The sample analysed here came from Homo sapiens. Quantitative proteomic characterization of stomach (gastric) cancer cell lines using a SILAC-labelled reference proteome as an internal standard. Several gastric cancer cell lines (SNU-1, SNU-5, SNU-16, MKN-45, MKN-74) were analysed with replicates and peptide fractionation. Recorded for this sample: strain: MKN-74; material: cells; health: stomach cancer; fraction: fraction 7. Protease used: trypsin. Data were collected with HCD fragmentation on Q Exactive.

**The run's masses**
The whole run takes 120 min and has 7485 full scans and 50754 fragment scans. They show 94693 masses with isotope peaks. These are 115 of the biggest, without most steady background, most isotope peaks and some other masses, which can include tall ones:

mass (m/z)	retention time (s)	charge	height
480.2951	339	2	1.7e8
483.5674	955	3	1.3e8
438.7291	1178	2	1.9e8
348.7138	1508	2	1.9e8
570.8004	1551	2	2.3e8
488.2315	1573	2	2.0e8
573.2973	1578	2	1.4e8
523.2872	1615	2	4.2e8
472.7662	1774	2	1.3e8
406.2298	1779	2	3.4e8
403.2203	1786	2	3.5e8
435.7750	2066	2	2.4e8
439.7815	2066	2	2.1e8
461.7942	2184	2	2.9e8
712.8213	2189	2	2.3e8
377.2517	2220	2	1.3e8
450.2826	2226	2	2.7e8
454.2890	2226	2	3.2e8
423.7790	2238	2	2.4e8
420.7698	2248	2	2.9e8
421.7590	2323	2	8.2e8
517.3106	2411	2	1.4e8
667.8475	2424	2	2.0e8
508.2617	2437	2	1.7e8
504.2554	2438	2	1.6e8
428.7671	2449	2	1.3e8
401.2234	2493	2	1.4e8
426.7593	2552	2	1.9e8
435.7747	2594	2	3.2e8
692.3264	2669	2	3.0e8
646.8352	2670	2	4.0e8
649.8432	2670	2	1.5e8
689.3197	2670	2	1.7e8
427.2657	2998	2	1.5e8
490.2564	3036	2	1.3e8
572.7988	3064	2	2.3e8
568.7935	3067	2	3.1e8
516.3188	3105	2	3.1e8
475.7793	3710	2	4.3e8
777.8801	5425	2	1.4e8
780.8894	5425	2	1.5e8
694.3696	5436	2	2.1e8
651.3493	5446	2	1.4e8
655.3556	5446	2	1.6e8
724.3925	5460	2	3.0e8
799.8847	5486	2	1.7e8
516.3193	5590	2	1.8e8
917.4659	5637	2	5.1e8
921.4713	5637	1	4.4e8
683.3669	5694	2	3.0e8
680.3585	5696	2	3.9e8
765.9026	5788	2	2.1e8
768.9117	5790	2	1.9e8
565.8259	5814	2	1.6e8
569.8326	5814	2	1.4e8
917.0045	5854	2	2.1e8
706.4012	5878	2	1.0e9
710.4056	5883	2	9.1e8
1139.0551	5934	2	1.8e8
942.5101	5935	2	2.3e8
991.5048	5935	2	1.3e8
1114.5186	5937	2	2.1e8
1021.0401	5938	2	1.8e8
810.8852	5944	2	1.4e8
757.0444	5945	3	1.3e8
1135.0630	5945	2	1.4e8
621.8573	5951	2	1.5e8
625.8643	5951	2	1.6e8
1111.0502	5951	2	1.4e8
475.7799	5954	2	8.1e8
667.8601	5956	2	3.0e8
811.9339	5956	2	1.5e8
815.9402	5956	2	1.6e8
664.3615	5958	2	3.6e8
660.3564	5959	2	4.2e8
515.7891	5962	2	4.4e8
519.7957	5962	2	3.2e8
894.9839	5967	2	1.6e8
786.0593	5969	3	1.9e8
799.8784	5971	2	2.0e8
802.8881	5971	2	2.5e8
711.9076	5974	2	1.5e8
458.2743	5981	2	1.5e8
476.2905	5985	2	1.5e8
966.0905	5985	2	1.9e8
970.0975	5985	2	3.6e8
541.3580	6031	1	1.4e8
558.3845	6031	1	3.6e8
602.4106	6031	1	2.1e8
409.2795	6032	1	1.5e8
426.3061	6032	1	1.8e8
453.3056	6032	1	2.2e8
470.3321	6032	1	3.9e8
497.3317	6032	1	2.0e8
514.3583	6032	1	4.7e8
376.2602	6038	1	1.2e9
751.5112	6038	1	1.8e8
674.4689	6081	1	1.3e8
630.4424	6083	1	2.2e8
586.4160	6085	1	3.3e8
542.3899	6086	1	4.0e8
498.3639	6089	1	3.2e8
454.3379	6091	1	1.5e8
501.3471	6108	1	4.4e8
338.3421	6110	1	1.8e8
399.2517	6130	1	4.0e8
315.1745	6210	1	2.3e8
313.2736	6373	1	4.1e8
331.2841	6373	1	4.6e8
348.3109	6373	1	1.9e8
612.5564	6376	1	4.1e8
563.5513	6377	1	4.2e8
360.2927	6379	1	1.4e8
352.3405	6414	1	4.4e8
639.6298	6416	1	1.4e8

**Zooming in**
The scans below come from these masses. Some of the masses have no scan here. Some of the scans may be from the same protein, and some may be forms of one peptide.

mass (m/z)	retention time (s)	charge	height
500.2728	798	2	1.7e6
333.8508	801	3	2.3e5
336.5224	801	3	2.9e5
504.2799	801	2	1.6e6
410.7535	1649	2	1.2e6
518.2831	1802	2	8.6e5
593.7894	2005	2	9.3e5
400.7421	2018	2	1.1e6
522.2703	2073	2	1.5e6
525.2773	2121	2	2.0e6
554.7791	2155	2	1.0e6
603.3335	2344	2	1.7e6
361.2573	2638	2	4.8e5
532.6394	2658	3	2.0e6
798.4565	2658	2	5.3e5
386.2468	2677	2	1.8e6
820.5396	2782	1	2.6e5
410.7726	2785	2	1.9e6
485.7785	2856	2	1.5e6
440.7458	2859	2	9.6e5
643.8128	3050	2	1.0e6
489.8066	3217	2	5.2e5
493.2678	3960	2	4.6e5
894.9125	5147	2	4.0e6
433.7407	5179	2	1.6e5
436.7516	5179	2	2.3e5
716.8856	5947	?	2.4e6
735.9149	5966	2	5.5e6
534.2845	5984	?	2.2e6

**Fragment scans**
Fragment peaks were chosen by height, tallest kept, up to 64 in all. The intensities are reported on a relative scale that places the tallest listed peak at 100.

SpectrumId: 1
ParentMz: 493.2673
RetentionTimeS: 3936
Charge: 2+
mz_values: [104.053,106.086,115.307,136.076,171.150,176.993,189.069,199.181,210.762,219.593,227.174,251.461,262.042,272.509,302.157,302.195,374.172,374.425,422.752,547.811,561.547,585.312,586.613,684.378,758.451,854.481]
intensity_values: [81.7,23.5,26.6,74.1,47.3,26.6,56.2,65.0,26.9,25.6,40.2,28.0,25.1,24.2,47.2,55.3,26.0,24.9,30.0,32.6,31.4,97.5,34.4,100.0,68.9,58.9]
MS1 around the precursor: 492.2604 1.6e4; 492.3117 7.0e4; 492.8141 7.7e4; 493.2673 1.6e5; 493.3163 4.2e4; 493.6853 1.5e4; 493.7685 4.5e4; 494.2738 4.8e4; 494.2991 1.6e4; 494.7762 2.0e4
Shortlist:
- MGIVGPEFK(+8) | near certain
Matched peaks:
m/z 302.20: y2
m/z 585.31: y5
m/z 684.38: y6
m/z 854.48: y8
m/z 189.07: b2
m/z 302.16: b3
m/z 374.17: int. PEF
m/z 104.05: imm. M

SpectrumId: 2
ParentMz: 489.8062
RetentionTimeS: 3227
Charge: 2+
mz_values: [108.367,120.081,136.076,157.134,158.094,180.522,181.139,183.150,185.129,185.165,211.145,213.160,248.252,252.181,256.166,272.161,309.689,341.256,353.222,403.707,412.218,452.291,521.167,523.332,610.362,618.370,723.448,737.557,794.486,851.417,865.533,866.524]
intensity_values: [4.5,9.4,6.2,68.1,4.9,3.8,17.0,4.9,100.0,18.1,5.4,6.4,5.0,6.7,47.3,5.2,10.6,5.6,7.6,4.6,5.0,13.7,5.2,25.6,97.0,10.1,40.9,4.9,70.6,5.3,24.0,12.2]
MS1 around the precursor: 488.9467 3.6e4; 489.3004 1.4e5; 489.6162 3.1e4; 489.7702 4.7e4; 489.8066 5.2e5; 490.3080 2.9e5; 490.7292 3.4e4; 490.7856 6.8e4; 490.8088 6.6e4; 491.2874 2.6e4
Shortlist:
- LAALSASLAR(+6) | near certain
Matched peaks:
m/z 181.14: y1
m/z 252.18: y2
m/z 452.29: y4
m/z 523.33: y5
m/z 610.36: y6
m/z 723.45: y7
m/z 794.49: y8
m/z 865.53: y9
m/z 185.13: b2
m/z 256.17: b3
m/z 353.22: y7-H2O 2+
m/z 157.13: a2
m/z 272.16: int. ALS

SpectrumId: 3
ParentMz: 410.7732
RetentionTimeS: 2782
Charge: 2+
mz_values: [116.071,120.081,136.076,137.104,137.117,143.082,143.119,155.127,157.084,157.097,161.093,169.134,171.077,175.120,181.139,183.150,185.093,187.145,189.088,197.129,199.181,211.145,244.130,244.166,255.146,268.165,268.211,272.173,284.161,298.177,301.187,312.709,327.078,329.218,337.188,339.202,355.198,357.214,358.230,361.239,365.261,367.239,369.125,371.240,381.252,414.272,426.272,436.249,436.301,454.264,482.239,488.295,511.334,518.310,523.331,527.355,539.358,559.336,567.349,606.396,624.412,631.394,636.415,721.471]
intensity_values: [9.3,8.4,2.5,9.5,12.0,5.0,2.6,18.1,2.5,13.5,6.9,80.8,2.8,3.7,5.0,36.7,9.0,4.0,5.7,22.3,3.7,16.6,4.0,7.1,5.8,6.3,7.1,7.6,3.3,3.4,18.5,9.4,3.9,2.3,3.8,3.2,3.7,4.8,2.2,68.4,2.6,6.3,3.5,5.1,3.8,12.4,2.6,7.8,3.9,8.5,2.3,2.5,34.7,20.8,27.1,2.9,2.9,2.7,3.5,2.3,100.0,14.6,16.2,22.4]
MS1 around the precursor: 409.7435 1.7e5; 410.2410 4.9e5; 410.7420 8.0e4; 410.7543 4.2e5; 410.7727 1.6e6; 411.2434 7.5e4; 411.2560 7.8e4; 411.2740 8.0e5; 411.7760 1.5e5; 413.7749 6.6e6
Shortlist:
- VPLGSVIK(+8) | near certain
Matched peaks:
m/z 155.13: y1
m/z 268.21: y2
m/z 511.33: y5
m/z 624.41: y6
m/z 312.71: y6 2+
m/z 721.47: y7
m/z 361.24: y7 2+
m/z 197.13: b2
m/z 454.26: b5
m/z 137.12: y1-H2O
m/z 436.30: y4-H2O
m/z 169.13: a2
m/z 426.27: a5
m/z 183.15: int. PL-CO
m/z 211.15: int. PL
m/z 244.13: int. GSV
m/z 268.17: int. PLG
m/z 355.20: int. PLGS
m/z 357.21: int. LGSV
m/z 567.35: int. PLGSVI

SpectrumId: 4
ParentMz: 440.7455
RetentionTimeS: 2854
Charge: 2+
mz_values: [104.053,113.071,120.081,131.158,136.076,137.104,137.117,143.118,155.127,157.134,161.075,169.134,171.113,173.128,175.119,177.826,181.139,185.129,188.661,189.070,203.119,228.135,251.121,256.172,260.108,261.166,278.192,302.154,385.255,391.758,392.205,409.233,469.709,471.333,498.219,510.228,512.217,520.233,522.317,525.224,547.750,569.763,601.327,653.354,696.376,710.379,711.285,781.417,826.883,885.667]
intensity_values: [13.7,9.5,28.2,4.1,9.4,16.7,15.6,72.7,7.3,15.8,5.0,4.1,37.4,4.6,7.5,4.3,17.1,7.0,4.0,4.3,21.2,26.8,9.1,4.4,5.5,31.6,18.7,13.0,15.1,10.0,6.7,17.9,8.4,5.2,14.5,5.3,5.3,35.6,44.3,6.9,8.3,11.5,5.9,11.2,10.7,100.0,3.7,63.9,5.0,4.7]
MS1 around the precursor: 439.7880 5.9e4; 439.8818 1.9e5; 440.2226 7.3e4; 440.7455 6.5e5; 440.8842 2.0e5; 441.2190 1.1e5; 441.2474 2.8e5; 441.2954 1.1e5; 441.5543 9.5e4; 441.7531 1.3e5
Shortlist:
- VAGMLMPR(+6) | near certain
Matched peaks:
m/z 181.14: y1
m/z 278.19: y2
m/z 409.23: y3
m/z 522.32: y4
m/z 653.35: y5
m/z 710.38: y6
m/z 781.42: y7
m/z 171.11: b2
m/z 228.14: b3
m/z 261.17: y2-NH3
m/z 392.21: y3-NH3
m/z 143.12: a2
m/z 161.08: int. GM-CO
m/z 189.07: int. GM
m/z 260.11: int. AGM
m/z 302.15: int. GML
m/z 104.05: imm. M

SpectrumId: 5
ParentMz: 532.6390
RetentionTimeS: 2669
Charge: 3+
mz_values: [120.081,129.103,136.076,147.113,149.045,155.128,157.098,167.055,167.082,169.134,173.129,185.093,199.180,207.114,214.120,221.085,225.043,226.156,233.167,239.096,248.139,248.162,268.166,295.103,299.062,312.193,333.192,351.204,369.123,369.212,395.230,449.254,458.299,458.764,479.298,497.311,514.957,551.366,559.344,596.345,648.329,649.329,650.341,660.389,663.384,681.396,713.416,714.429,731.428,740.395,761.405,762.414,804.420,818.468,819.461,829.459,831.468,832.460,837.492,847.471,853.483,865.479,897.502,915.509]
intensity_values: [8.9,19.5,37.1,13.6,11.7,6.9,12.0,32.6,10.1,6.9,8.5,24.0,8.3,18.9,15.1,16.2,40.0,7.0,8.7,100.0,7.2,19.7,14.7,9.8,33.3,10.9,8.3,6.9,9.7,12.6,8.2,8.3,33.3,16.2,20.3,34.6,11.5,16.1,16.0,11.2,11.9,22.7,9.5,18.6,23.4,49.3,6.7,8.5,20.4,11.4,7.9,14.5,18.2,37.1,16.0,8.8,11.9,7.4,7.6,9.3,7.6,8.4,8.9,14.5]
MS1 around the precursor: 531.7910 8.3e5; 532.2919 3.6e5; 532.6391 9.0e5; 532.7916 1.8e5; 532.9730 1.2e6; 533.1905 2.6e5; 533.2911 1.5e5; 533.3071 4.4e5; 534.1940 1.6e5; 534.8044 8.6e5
Shortlist:
- KPGLTPSPSATTPLTK | near certain
Matched peaks:
m/z 147.11: y1
m/z 248.16: y2
m/z 458.30: y4
m/z 559.34: y5
m/z 660.39: y6
m/z 731.43: y7
m/z 818.47: y8
m/z 915.51: y9
m/z 226.16: b2
m/z 497.31: b5
m/z 681.40: b7
m/z 865.48: b9
m/z 129.10: y1-H2O
m/z 713.42: y7-H2O
m/z 897.50: y9-H2O
m/z 449.25: y9-H2O 2+
m/z 479.30: b5-H2O
m/z 663.38: b7-H2O
m/z 761.41: b8-NH3
m/z 847.47: b9-H2O
m/z 268.17: int. PGL
m/z 312.19: int. LTP
m/z 369.21: int. PGLT

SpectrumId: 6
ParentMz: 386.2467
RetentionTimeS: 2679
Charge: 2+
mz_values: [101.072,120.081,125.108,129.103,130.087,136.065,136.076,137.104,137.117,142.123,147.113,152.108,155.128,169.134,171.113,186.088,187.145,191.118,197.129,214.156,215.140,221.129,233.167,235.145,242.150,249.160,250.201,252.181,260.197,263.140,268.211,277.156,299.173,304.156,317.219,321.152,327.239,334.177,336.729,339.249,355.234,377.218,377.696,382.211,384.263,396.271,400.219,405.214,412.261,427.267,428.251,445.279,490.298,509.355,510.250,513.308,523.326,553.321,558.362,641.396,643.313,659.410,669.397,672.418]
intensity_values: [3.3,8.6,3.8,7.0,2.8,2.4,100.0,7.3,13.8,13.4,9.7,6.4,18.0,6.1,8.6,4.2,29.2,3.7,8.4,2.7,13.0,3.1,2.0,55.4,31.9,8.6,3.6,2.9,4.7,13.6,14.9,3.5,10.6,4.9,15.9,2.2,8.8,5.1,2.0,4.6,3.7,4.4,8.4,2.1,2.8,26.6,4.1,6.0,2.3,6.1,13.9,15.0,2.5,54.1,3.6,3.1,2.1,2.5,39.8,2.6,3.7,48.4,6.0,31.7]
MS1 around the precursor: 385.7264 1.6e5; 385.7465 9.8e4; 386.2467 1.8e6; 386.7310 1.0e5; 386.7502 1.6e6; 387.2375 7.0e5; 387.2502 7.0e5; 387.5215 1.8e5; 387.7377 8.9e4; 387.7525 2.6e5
Shortlist:
- VYLGALK(+8) | near certain
Matched peaks:
m/z 155.13: y1
m/z 268.21: y2
m/z 339.25: y3
m/z 396.27: y4
m/z 509.36: y5
m/z 672.42: y6
m/z 263.14: b2
m/z 137.12: y1-H2O
m/z 250.20: y2-H2O
m/z 235.15: a2
m/z 171.11: int. LG
m/z 242.15: int. LGA
m/z 249.16: int. YL-CO
m/z 277.16: int. YL
m/z 334.18: int. YLG
m/z 355.23: int. LGAL
m/z 405.21: int. YLGA
m/z 136.08: imm. Y

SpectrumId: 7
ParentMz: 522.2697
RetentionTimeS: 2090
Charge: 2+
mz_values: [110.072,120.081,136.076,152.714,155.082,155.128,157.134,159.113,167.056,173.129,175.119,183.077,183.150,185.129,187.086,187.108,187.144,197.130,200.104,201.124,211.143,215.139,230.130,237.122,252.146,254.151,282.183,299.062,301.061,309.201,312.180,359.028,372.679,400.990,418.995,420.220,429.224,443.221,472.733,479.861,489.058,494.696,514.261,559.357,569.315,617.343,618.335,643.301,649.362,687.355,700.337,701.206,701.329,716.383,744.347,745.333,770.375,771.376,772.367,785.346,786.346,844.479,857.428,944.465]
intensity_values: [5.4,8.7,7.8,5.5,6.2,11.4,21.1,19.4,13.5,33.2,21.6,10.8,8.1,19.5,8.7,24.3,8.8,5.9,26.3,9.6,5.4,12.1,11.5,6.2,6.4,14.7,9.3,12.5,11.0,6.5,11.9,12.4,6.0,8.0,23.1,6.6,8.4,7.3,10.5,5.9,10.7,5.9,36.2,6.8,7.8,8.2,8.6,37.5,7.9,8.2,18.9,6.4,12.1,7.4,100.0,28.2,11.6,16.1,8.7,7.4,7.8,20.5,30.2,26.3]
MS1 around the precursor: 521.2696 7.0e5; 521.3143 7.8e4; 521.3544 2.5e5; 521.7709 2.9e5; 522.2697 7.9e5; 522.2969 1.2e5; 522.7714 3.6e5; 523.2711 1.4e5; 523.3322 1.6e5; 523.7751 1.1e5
Shortlist:
- VSITEAMHR | near certain
Matched peaks:
m/z 175.12: y1
m/z 312.18: y2
m/z 443.22: y3
m/z 514.26: y4
m/z 643.30: y5
m/z 744.35: y6
m/z 372.68: y6 2+
m/z 857.43: y7
m/z 429.22: y7 2+
m/z 944.47: y8
m/z 472.73: y8 2+
m/z 187.11: b2
m/z 420.22: y7-H2O 2+
m/z 282.18: b3-H2O
m/z 159.11: a2
m/z 110.07: imm. H

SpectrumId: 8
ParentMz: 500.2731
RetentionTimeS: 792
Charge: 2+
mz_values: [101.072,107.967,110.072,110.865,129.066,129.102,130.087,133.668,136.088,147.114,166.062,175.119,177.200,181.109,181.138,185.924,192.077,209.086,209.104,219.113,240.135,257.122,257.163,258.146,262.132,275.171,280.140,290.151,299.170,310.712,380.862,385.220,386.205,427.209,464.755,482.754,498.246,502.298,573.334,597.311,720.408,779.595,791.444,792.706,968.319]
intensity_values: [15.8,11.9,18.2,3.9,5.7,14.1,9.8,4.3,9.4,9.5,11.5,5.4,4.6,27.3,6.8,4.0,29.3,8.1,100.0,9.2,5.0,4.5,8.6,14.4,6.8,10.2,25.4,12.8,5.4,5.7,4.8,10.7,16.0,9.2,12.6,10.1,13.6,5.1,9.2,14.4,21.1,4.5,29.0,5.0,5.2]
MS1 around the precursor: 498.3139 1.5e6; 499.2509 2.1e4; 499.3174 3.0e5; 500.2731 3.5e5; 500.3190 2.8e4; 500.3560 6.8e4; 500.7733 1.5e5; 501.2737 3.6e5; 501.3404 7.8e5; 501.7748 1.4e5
Shortlist:
- AHAFAVQQK | near certain
Matched peaks:
m/z 147.11: y1
m/z 275.17: y2
m/z 502.30: y4
m/z 573.33: y5
m/z 720.41: y6
m/z 791.44: y7
m/z 464.76: y8 2+
m/z 209.10: b2
m/z 280.14: b3
m/z 427.21: b4
m/z 498.25: b5
m/z 597.31: b6
m/z 129.10: y1-H2O
m/z 130.09: y1-NH3
m/z 257.16: y2-H2O
m/z 258.15: y2-NH3
m/z 385.22: y3-H2O
m/z 386.21: y3-NH3
m/z 262.13: b3-H2O
m/z 290.15: b6-H2O 2+
m/z 181.11: a2
m/z 219.11: int. AF
m/z 257.12: int. QQ
m/z 299.17: int. AVQ
m/z 101.07: imm. Q
m/z 110.07: imm. H

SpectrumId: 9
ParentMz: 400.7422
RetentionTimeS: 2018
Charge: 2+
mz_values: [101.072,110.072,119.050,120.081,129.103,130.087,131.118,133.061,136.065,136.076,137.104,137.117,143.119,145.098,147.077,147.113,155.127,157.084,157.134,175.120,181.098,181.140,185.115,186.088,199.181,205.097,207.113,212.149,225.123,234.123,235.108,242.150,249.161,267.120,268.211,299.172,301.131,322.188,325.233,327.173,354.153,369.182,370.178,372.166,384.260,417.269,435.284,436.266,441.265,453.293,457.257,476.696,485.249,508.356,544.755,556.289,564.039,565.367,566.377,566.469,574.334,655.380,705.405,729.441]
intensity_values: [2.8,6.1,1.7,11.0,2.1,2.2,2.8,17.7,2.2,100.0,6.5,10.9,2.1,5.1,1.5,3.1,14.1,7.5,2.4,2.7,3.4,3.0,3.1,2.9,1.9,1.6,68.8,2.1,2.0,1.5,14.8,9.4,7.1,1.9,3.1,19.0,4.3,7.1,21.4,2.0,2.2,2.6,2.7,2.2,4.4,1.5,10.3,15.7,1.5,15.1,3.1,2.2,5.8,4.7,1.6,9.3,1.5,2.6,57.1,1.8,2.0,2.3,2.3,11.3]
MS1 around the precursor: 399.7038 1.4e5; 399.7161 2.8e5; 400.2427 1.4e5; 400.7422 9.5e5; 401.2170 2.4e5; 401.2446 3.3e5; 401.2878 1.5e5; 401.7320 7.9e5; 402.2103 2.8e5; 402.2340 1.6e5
Shortlist:
- AYIQGLK(+8) | near certain
Matched peaks:
m/z 155.13: y1
m/z 268.21: y2
m/z 325.23: y3
m/z 453.29: y4
m/z 566.38: y5
m/z 729.44: y6
m/z 235.11: b2
m/z 137.12: y1-H2O
m/z 435.28: y4-H2O
m/z 436.27: y4-NH3
m/z 207.11: a2
m/z 186.09: int. QG
m/z 242.15: int. IQ
m/z 299.17: int. IQG
m/z 101.07: imm. Q
m/z 136.08: imm. Y

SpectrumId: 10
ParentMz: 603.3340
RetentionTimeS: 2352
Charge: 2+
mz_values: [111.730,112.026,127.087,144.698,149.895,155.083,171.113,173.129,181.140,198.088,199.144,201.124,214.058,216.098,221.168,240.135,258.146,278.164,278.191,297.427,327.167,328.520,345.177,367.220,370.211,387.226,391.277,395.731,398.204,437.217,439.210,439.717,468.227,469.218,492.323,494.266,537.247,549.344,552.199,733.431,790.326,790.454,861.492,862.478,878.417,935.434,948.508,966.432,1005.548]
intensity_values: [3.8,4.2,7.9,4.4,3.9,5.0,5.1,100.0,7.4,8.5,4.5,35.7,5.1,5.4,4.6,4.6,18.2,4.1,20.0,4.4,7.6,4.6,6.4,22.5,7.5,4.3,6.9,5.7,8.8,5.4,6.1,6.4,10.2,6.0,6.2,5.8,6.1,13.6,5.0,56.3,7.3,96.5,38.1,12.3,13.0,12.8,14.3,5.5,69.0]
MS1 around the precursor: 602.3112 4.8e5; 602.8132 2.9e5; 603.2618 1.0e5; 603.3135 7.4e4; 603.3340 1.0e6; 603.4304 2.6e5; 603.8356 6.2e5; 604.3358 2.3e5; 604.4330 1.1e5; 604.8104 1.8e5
Shortlist:
- SLGSAGPSGTLPR(+6) | near certain
Matched peaks:
m/z 181.14: y1
m/z 278.19: y2
m/z 391.28: y3
m/z 492.32: y4
m/z 549.34: y5
m/z 733.43: y7
m/z 367.22: y7 2+
m/z 790.45: y8
m/z 395.73: y8 2+
m/z 861.49: y9
m/z 1005.55: y11
m/z 201.12: b2
m/z 258.15: b3
m/z 345.18: b4
m/z 494.27: y11-H2O 2+
m/z 240.14: b3-H2O
m/z 327.17: b4-H2O
m/z 398.20: b5-H2O
m/z 173.13: a2
m/z 127.09: int. GP-CO
m/z 155.08: int. GP
m/z 171.11: int. LG
m/z 198.09: int. GSA-H2O
m/z 216.10: int. GSA

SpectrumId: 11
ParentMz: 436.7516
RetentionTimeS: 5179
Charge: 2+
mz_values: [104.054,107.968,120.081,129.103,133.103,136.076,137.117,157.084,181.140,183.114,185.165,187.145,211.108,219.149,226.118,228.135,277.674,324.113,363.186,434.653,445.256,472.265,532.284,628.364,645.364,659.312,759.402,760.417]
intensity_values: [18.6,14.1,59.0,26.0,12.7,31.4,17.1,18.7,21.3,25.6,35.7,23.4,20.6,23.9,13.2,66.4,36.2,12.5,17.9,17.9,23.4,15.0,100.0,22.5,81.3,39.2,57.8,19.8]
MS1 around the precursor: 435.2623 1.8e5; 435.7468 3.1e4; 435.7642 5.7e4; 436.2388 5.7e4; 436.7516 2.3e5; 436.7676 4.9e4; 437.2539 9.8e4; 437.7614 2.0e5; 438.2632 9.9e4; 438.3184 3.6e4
Shortlist:
- LNISYTR(+6) | near certain
Matched peaks:
m/z 181.14: y1
m/z 445.26: y3
m/z 532.28: y4
m/z 645.36: y5
m/z 759.40: y6
m/z 228.14: b2
m/z 211.11: b2-NH3
m/z 136.08: imm. Y

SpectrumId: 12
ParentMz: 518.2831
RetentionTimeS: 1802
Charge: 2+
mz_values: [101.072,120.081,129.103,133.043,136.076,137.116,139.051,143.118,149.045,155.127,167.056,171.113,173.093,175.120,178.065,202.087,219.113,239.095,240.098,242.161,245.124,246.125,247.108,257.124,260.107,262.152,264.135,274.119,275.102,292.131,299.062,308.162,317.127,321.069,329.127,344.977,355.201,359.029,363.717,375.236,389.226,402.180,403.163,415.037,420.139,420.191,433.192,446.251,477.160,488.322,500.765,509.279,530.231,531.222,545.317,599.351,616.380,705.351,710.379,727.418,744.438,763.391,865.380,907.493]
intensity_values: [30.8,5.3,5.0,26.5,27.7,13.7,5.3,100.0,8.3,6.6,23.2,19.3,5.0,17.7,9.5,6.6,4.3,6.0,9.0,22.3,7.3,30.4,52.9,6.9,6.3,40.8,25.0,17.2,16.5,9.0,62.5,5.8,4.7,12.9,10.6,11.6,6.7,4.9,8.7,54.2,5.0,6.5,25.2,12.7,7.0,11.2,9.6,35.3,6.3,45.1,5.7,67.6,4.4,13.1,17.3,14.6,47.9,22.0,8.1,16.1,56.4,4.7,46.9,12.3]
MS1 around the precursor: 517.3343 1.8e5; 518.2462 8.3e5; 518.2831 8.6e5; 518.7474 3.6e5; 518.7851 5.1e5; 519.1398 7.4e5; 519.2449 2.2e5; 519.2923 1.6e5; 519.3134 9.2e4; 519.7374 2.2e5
Shortlist:
- QYQQIISR | near certain
Matched peaks:
m/z 175.12: y1
m/z 262.15: y2
m/z 375.24: y3
m/z 488.32: y4
m/z 616.38: y5
m/z 744.44: y6
m/z 292.13: b2
m/z 420.19: b3
m/z 245.12: y2-NH3
m/z 599.35: y5-NH3
m/z 727.42: y6-NH3
m/z 363.72: y6-H2O 2+
m/z 274.12: b2-H2O
m/z 275.10: b2-NH3
m/z 402.18: b3-H2O
m/z 403.16: b3-NH3
m/z 531.22: b4-NH3
m/z 101.07: a1
m/z 264.14: a2
m/z 509.28: p-H2O 2+
m/z 257.12: int. QQ
m/z 136.08: imm. Y

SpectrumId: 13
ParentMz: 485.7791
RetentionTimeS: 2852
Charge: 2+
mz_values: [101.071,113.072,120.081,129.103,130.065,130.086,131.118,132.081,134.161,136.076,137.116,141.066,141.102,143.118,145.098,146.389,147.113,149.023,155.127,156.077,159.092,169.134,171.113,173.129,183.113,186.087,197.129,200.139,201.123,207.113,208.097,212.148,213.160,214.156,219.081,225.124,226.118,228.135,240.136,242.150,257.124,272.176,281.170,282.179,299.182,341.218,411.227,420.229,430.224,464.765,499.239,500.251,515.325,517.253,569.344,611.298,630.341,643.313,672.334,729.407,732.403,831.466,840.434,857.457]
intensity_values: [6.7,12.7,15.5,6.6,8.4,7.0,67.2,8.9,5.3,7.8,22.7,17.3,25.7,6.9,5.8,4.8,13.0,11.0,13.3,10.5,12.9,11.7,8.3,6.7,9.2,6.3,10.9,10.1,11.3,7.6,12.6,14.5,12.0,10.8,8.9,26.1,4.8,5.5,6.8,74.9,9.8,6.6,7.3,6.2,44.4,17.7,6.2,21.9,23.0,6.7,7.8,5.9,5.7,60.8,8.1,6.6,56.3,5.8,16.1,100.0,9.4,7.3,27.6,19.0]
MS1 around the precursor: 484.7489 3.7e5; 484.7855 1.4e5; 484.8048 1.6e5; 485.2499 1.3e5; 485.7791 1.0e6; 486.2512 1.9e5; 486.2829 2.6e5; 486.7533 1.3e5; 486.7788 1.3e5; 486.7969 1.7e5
Shortlist:
- IQVLSMSGK(+8) | near certain
Matched peaks:
m/z 155.13: y1
m/z 212.15: y2
m/z 299.18: y3
m/z 430.22: y4
m/z 517.25: y5
m/z 630.34: y6
m/z 729.41: y7
m/z 857.46: y8
m/z 242.15: b2
m/z 341.22: b3
m/z 137.12: y1-H2O
m/z 281.17: y3-H2O
m/z 499.24: y5-H2O
m/z 840.43: y8-NH3
m/z 420.23: y8-H2O 2+
m/z 225.12: b2-NH3
m/z 214.16: a2
m/z 173.13: int. LS-CO
m/z 183.11: int. LS-H2O
m/z 200.14: int. QV-CO
m/z 201.12: int. LS
m/z 213.16: int. VL
m/z 219.08: int. SM
m/z 228.14: int. QV
m/z 101.07: imm. Q

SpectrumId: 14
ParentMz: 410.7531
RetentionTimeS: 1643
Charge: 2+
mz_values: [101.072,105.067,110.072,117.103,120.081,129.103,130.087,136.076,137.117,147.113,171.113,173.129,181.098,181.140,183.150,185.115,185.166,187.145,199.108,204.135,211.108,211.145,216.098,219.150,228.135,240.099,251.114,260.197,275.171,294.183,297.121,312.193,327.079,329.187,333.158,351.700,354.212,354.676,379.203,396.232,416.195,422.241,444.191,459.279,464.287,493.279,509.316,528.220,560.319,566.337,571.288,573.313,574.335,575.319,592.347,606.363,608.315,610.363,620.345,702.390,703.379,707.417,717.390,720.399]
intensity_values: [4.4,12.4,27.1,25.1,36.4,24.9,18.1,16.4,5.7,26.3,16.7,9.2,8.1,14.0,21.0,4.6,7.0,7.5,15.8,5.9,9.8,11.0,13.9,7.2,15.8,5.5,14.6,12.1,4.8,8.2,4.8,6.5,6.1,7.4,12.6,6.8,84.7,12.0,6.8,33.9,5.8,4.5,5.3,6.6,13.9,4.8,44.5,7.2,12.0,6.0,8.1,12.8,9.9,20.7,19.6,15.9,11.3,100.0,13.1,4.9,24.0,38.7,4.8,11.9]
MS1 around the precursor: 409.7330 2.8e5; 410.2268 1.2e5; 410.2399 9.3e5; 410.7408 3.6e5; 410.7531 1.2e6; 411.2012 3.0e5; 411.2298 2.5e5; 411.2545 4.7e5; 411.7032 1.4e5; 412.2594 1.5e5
Shortlist:
- LPTISQR(+6) | near certain
Matched peaks:
m/z 181.14: y1
m/z 396.23: y3
m/z 509.32: y4
m/z 610.36: y5
m/z 707.42: y6
m/z 354.21: y6 2+
m/z 211.15: b2
m/z 312.19: b3
m/z 379.20: y3-NH3
m/z 592.35: y5-H2O
m/z 294.18: b3-H2O
m/z 183.15: a2
m/z 101.07: imm. Q

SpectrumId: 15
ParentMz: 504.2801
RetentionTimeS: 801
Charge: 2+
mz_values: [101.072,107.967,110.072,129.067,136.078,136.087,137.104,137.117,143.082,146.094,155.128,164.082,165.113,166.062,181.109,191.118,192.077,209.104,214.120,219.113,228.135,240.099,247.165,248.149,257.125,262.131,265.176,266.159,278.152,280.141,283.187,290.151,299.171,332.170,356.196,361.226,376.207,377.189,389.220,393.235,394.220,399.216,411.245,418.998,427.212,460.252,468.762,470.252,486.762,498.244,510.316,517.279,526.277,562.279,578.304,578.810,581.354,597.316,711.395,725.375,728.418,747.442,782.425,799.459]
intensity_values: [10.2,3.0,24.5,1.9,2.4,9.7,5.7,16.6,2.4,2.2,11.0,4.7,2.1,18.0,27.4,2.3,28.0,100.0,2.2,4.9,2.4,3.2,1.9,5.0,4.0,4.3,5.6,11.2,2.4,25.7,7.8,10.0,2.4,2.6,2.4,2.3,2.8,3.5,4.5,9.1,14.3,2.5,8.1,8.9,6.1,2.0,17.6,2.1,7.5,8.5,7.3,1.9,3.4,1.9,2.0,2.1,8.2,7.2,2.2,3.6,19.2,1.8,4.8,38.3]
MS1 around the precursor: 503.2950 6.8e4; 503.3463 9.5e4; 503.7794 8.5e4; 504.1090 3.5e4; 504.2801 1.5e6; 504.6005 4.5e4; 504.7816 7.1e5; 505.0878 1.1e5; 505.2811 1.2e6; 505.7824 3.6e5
Relative to scan 8, this peptide measures about 8.01 Da heavier. The peaks in common include that scan's b2, b3, b4, b5 and b6. Moved by the same mass: that scan's y1 to 155.13, y2 to 283.19, y4 to 510.32, y5 to 581.35, y6 to 728.42.
Shortlist:
- AHAFAVQQK(+8) | near certain
Matched peaks:
m/z 155.13: y1
m/z 283.19: y2
m/z 411.25: y3
m/z 510.32: y4
m/z 581.35: y5
m/z 728.42: y6
m/z 799.46: y7
m/z 468.76: y8 2+
m/z 209.10: b2
m/z 280.14: b3
m/z 427.21: b4
m/z 498.24: b5
m/z 597.32: b6
m/z 725.38: b7
m/z 137.12: y1-H2O
m/z 265.18: y2-H2O
m/z 266.16: y2-NH3
m/z 393.24: y3-H2O
m/z 394.22: y3-NH3
m/z 711.40: y6-NH3
m/z 782.43: y7-NH3
m/z 460.25: y8-NH3 2+
m/z 262.13: b3-H2O
m/z 181.11: a2
m/z 399.22: a4
m/z 470.25: a5
m/z 191.12: int. AF-CO
m/z 219.11: int. AF
m/z 228.14: int. VQ
m/z 257.13: int. QQ
m/z 290.15: int. AFA
m/z 299.17: int. AVQ
m/z 356.20: int. VQQ
m/z 389.22: int. AFAV
m/z 101.07: imm. Q
m/z 110.07: imm. H

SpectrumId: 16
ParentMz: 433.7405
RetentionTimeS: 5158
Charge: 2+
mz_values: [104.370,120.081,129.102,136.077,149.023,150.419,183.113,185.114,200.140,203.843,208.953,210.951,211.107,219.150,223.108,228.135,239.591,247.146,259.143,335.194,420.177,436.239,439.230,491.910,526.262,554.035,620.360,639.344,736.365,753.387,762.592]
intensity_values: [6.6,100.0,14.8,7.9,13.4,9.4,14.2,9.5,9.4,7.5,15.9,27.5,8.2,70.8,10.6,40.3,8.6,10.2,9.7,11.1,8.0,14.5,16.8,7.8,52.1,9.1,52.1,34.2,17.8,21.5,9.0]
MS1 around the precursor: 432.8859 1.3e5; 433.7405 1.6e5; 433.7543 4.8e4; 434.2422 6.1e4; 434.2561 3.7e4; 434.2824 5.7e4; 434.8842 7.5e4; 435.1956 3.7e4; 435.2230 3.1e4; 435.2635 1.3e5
Compared with scan 11, this peptide measures about 6.02 Da lighter. Recurring here: scan 11's b2. Moved by the same mass: scan 11's y3 to 439.23, y4 to 526.26, y5 to 639.34, y6 to 753.39.
Shortlist:
- LNISYTR | near certain
Matched peaks:
m/z 439.23: y3
m/z 526.26: y4
m/z 639.34: y5
m/z 753.39: y6
m/z 228.14: b2
m/z 259.14: y2-NH3
m/z 736.37: y6-NH3
m/z 211.11: b2-NH3
m/z 200.14: a2
m/z 136.08: imm. Y

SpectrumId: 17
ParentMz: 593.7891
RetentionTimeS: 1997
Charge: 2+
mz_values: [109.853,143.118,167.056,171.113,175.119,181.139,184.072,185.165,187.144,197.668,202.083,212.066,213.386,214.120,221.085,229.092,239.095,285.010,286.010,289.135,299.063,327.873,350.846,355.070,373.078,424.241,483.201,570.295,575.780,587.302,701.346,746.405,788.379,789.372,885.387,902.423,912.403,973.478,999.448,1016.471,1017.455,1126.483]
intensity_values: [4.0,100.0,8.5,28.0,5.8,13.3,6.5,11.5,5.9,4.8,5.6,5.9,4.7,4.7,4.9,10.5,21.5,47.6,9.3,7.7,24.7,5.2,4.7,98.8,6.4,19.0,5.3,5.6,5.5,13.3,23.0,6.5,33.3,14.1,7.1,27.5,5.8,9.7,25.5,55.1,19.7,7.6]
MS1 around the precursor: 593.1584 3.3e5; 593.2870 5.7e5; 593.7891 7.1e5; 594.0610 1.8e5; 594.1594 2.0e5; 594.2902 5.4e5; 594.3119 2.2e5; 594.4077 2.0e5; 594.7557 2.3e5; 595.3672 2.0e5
Shortlist:
- AVNNSNYGWR(+6) | near certain
Matched peaks:
m/z 181.14: y1
m/z 424.24: y3
m/z 587.30: y4
m/z 701.35: y5
m/z 788.38: y6
m/z 902.42: y7
m/z 1016.47: y8
m/z 171.11: b2
m/z 999.45: y8-NH3
m/z 143.12: a2
m/z 184.07: int. NS-H2O
m/z 202.08: int. NS
m/z 214.12: int. VN
m/z 229.09: int. NN

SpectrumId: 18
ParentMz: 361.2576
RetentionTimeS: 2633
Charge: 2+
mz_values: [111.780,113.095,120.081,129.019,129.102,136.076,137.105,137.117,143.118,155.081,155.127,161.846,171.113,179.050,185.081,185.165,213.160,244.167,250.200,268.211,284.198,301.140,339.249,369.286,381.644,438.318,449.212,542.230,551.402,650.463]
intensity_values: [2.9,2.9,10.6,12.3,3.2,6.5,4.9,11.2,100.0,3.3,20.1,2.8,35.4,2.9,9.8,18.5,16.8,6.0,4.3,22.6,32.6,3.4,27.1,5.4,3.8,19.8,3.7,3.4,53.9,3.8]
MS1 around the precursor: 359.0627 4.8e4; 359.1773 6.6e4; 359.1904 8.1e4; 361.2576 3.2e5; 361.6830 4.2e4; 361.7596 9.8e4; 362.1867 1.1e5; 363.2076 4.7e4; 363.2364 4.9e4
Shortlist:
- AVLVALK(+8) | near certain
Matched peaks:
m/z 155.13: y1
m/z 268.21: y2
m/z 339.25: y3
m/z 438.32: y4
m/z 551.40: y5
m/z 171.11: b2
m/z 284.20: b3
m/z 137.12: y1-H2O
m/z 250.20: y2-H2O
m/z 143.12: a2
m/z 185.17: int. VL-CO
m/z 213.16: int. VL

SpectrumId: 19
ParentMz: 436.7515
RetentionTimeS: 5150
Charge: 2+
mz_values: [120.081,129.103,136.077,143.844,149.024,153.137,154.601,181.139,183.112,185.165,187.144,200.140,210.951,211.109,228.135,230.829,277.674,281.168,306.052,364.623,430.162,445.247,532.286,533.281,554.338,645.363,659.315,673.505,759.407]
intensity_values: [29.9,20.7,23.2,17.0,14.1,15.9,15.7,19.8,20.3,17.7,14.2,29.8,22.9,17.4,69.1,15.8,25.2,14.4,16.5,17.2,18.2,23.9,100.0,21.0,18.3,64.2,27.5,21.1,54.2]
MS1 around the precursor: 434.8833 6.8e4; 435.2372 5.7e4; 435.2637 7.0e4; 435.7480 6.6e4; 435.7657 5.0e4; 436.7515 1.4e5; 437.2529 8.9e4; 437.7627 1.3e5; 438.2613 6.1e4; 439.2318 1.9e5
Same precursor as scan 11 and at about the same time. Shared peaks include scan 11's b2, y1, y3, y4, y5 and y6.
Shortlist:
- LNISYTR(+6) | near certain
Matched peaks:
m/z 181.14: y1
m/z 445.25: y3
m/z 532.29: y4
m/z 645.36: y5
m/z 759.41: y6
m/z 228.14: b2
m/z 211.11: b2-NH3
m/z 200.14: a2
m/z 136.08: imm. Y

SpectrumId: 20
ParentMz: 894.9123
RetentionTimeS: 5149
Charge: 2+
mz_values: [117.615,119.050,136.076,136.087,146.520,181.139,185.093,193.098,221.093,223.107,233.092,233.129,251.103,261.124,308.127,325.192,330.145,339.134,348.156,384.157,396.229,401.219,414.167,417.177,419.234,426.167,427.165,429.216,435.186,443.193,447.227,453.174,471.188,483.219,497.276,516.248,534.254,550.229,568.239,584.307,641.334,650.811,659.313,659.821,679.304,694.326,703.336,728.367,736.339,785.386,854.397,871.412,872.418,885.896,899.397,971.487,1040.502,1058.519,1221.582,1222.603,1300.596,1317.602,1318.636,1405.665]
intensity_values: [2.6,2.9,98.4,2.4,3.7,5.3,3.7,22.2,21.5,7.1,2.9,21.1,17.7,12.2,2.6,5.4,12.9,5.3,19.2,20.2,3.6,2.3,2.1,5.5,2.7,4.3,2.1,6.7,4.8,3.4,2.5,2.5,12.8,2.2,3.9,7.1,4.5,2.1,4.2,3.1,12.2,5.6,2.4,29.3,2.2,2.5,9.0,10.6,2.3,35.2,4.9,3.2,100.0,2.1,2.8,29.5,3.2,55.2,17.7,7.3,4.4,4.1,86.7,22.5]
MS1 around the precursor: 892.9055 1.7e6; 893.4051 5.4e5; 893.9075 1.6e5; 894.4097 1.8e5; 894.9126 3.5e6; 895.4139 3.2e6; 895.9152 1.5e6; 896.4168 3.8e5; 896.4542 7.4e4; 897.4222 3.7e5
Shortlist:
- GYYSPYSVSGSGSTAGSR(+6) | near certain
Matched peaks:
m/z 181.14: y1
m/z 325.19: y3
m/z 396.23: y4
m/z 497.28: y5
m/z 584.31: y6
m/z 641.33: y7
m/z 728.37: y8
m/z 785.39: y9
m/z 872.42: y10
m/z 971.49: y11
m/z 1058.52: y12
m/z 1221.58: y13
m/z 1318.64: y14
m/z 659.82: y14 2+
m/z 1405.67: y15
m/z 703.34: y15 2+
m/z 221.09: b2
m/z 384.16: b3
m/z 471.19: b4
m/z 568.24: b5
m/z 854.40: y10-H2O
m/z 1040.50: y12-H2O
m/z 650.81: y14-H2O 2+
m/z 694.33: y15-H2O 2+
m/z 453.17: b4-H2O
m/z 550.23: b5-H2O
m/z 899.40: b8-H2O
m/z 193.10: a2
m/z 443.19: a4
m/z 885.90: p-H2O 2+
m/z 185.09: int. SP
m/z 223.11: int. YS-CO
m/z 233.09: int. YS-H2O
m/z 233.13: int. PY-CO
m/z 251.10: int. YS
m/z 261.12: int. PY
m/z 330.15: int. YSP-H2O
m/z 348.16: int. YSP
m/z 414.17: int. YYS
m/z 435.19: int. SPYS
m/z 447.23: int. PYSV
m/z 534.25: int. PYSVS
m/z 136.08: imm. Y

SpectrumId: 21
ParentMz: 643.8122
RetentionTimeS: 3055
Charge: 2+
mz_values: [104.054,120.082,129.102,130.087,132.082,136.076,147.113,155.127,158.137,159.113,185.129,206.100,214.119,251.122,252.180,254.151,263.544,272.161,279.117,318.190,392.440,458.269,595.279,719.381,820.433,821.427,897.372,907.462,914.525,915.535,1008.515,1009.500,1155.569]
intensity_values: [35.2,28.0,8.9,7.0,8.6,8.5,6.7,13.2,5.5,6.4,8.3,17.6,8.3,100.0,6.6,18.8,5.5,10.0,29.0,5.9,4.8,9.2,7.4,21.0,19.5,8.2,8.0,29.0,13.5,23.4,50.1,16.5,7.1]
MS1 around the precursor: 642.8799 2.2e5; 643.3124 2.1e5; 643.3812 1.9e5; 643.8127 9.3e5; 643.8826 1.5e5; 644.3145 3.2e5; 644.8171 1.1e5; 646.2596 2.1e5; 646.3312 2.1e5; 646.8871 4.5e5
Shortlist:
- MFTSTGSSGLYK(+8) | near certain
Matched peaks:
m/z 155.13: y1
m/z 318.19: y2
m/z 719.38: y7
m/z 820.43: y8
m/z 907.46: y9
m/z 1008.52: y10
m/z 1155.57: y11
m/z 279.12: b2
m/z 251.12: a2
m/z 104.05: imm. M
m/z 120.08: imm. F
m/z 136.08: imm. Y

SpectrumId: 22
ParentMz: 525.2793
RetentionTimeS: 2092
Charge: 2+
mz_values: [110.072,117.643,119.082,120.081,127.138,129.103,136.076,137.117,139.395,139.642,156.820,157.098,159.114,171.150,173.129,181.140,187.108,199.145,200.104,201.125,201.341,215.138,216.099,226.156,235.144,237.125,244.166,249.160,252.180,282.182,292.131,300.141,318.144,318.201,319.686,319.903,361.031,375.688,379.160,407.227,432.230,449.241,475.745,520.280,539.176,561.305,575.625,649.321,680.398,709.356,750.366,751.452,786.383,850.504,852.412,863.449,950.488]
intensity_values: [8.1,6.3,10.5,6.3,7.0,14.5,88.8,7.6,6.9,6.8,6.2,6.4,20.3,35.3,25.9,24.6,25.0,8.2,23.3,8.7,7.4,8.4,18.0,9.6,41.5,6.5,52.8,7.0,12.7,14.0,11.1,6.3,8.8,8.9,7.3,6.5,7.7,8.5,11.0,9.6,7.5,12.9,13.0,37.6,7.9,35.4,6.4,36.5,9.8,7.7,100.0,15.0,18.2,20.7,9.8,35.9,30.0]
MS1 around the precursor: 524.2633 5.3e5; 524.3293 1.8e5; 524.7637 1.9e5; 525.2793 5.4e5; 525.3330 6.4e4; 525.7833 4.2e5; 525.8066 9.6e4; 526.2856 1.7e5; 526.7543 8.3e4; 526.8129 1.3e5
Compared with scan 7, the neutral mass is about 6.02 Da heavier. The peaks in common include that scan's b2. Moved by the same mass: scan 7's y1 to 181.14, y2 to 318.20, y3 to 449.24, y4 to 520.28, y5 to 649.32.
Shortlist:
- VSITEAMHR(+6) | near certain
Matched peaks:
m/z 181.14: y1
m/z 318.20: y2
m/z 449.24: y3
m/z 520.28: y4
m/z 649.32: y5
m/z 750.37: y6
m/z 375.69: y6 2+
m/z 863.45: y7
m/z 432.23: y7 2+
m/z 950.49: y8
m/z 475.75: y8 2+
m/z 187.11: b2
m/z 282.18: b3-H2O
m/z 159.11: a2
m/z 110.07: imm. H

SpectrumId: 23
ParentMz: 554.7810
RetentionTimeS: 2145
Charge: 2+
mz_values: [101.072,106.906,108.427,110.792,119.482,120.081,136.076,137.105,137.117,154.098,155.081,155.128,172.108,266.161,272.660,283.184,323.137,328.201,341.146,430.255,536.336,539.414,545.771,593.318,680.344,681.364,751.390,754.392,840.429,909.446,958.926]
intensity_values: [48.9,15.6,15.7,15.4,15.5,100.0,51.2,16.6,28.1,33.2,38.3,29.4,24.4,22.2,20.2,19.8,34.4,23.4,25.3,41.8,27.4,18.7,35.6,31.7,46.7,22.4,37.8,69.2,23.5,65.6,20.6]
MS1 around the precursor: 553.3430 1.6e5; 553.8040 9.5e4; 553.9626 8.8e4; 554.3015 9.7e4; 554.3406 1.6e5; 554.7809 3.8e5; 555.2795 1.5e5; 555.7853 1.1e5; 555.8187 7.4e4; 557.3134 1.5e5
Shortlist:
- QASAASYFQK(+8) | near certain
Matched peaks:
m/z 155.13: y1
m/z 283.18: y2
m/z 430.26: y3
m/z 593.32: y4
m/z 680.34: y5
m/z 751.39: y6
m/z 909.45: y8
m/z 137.12: y1-H2O
m/z 266.16: y2-NH3
m/z 341.15: b4-NH3
m/z 101.07: a1
m/z 172.11: a2
m/z 545.77: p-H2O 2+
m/z 120.08: imm. F
m/z 136.08: imm. Y

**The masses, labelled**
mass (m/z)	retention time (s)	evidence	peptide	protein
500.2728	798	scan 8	AHAFAVQQK	PLEC
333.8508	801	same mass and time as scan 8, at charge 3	AHAFAVQQK	PLEC
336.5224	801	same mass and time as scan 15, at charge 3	AHAFAVQQK(+8)	PLEC
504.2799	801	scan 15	AHAFAVQQK(+8)	PLEC
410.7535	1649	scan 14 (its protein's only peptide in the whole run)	LPTISQR(+6)	TOMM20 (rests on one peptide)
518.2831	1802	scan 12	QYQQIISR	PPP1R13L
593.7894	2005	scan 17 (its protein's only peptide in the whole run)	AVNNSNYGWR(+6)	THOC1 (rests on one peptide)
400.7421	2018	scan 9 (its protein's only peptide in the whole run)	AYIQGLK(+8)	RETSAT (rests on one peptide)
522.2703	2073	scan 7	VSITEAMHR	PLEC
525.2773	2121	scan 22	VSITEAMHR(+6)	PLEC
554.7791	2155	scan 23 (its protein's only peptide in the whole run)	QASAASYFQK(+8)	WDHD1 (rests on one peptide)
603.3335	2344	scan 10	SLGSAGPSGTLPR(+6)	PPP1R13L
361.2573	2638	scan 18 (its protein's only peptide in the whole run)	AVLVALK(+8)	VARS1 (or a close relative) (rests on one peptide)
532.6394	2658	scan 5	KPGLTPSPSATTPLTK	CTTNBP2NL
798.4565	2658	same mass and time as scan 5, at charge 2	KPGLTPSPSATTPLTK	CTTNBP2NL
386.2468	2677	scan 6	VYLGALK(+8)	PRPF8
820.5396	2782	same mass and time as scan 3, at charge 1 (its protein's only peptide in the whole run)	VPLGSVIK(+8)	MAOB (rests on one peptide)
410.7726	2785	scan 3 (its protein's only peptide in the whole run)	VPLGSVIK(+8)	MAOB (rests on one peptide)
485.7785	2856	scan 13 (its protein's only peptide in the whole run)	IQVLSMSGK(+8)	SLC25A15 (rests on one peptide)
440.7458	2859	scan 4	VAGMLMPR(+6)	PLEC
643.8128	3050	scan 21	MFTSTGSSGLYK(+8)	UBAC2
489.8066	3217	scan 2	LAALSASLAR(+6)	PES1
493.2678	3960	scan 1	MGIVGPEFK(+8)	PLEC
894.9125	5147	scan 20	GYYSPYSVSGSGSTAGSR(+6)	PLEC
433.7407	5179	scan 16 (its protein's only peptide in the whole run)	LNISYTR	MCCC1 (rests on one peptide)
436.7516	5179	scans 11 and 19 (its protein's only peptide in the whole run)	LNISYTR(+6)	MCCC1 (rests on one peptide)
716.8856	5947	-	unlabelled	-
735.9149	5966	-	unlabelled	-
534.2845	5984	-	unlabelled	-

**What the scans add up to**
- Scans 1, 4, 7, 8, 15, 20 and 22: 5 peptides of Plectin (PLEC, Q15149). These scans cover residues 2-9, 2190-2198, 4130-4138, 4429-4437 and 4610-4627 of its 4684 residues.
- Scans 10 and 12: 2 peptides of RelA-associated inhibitor (PPP1R13L, Q8WUF5). These scans cover residues 332-344 and 542-549 of its 828 residues.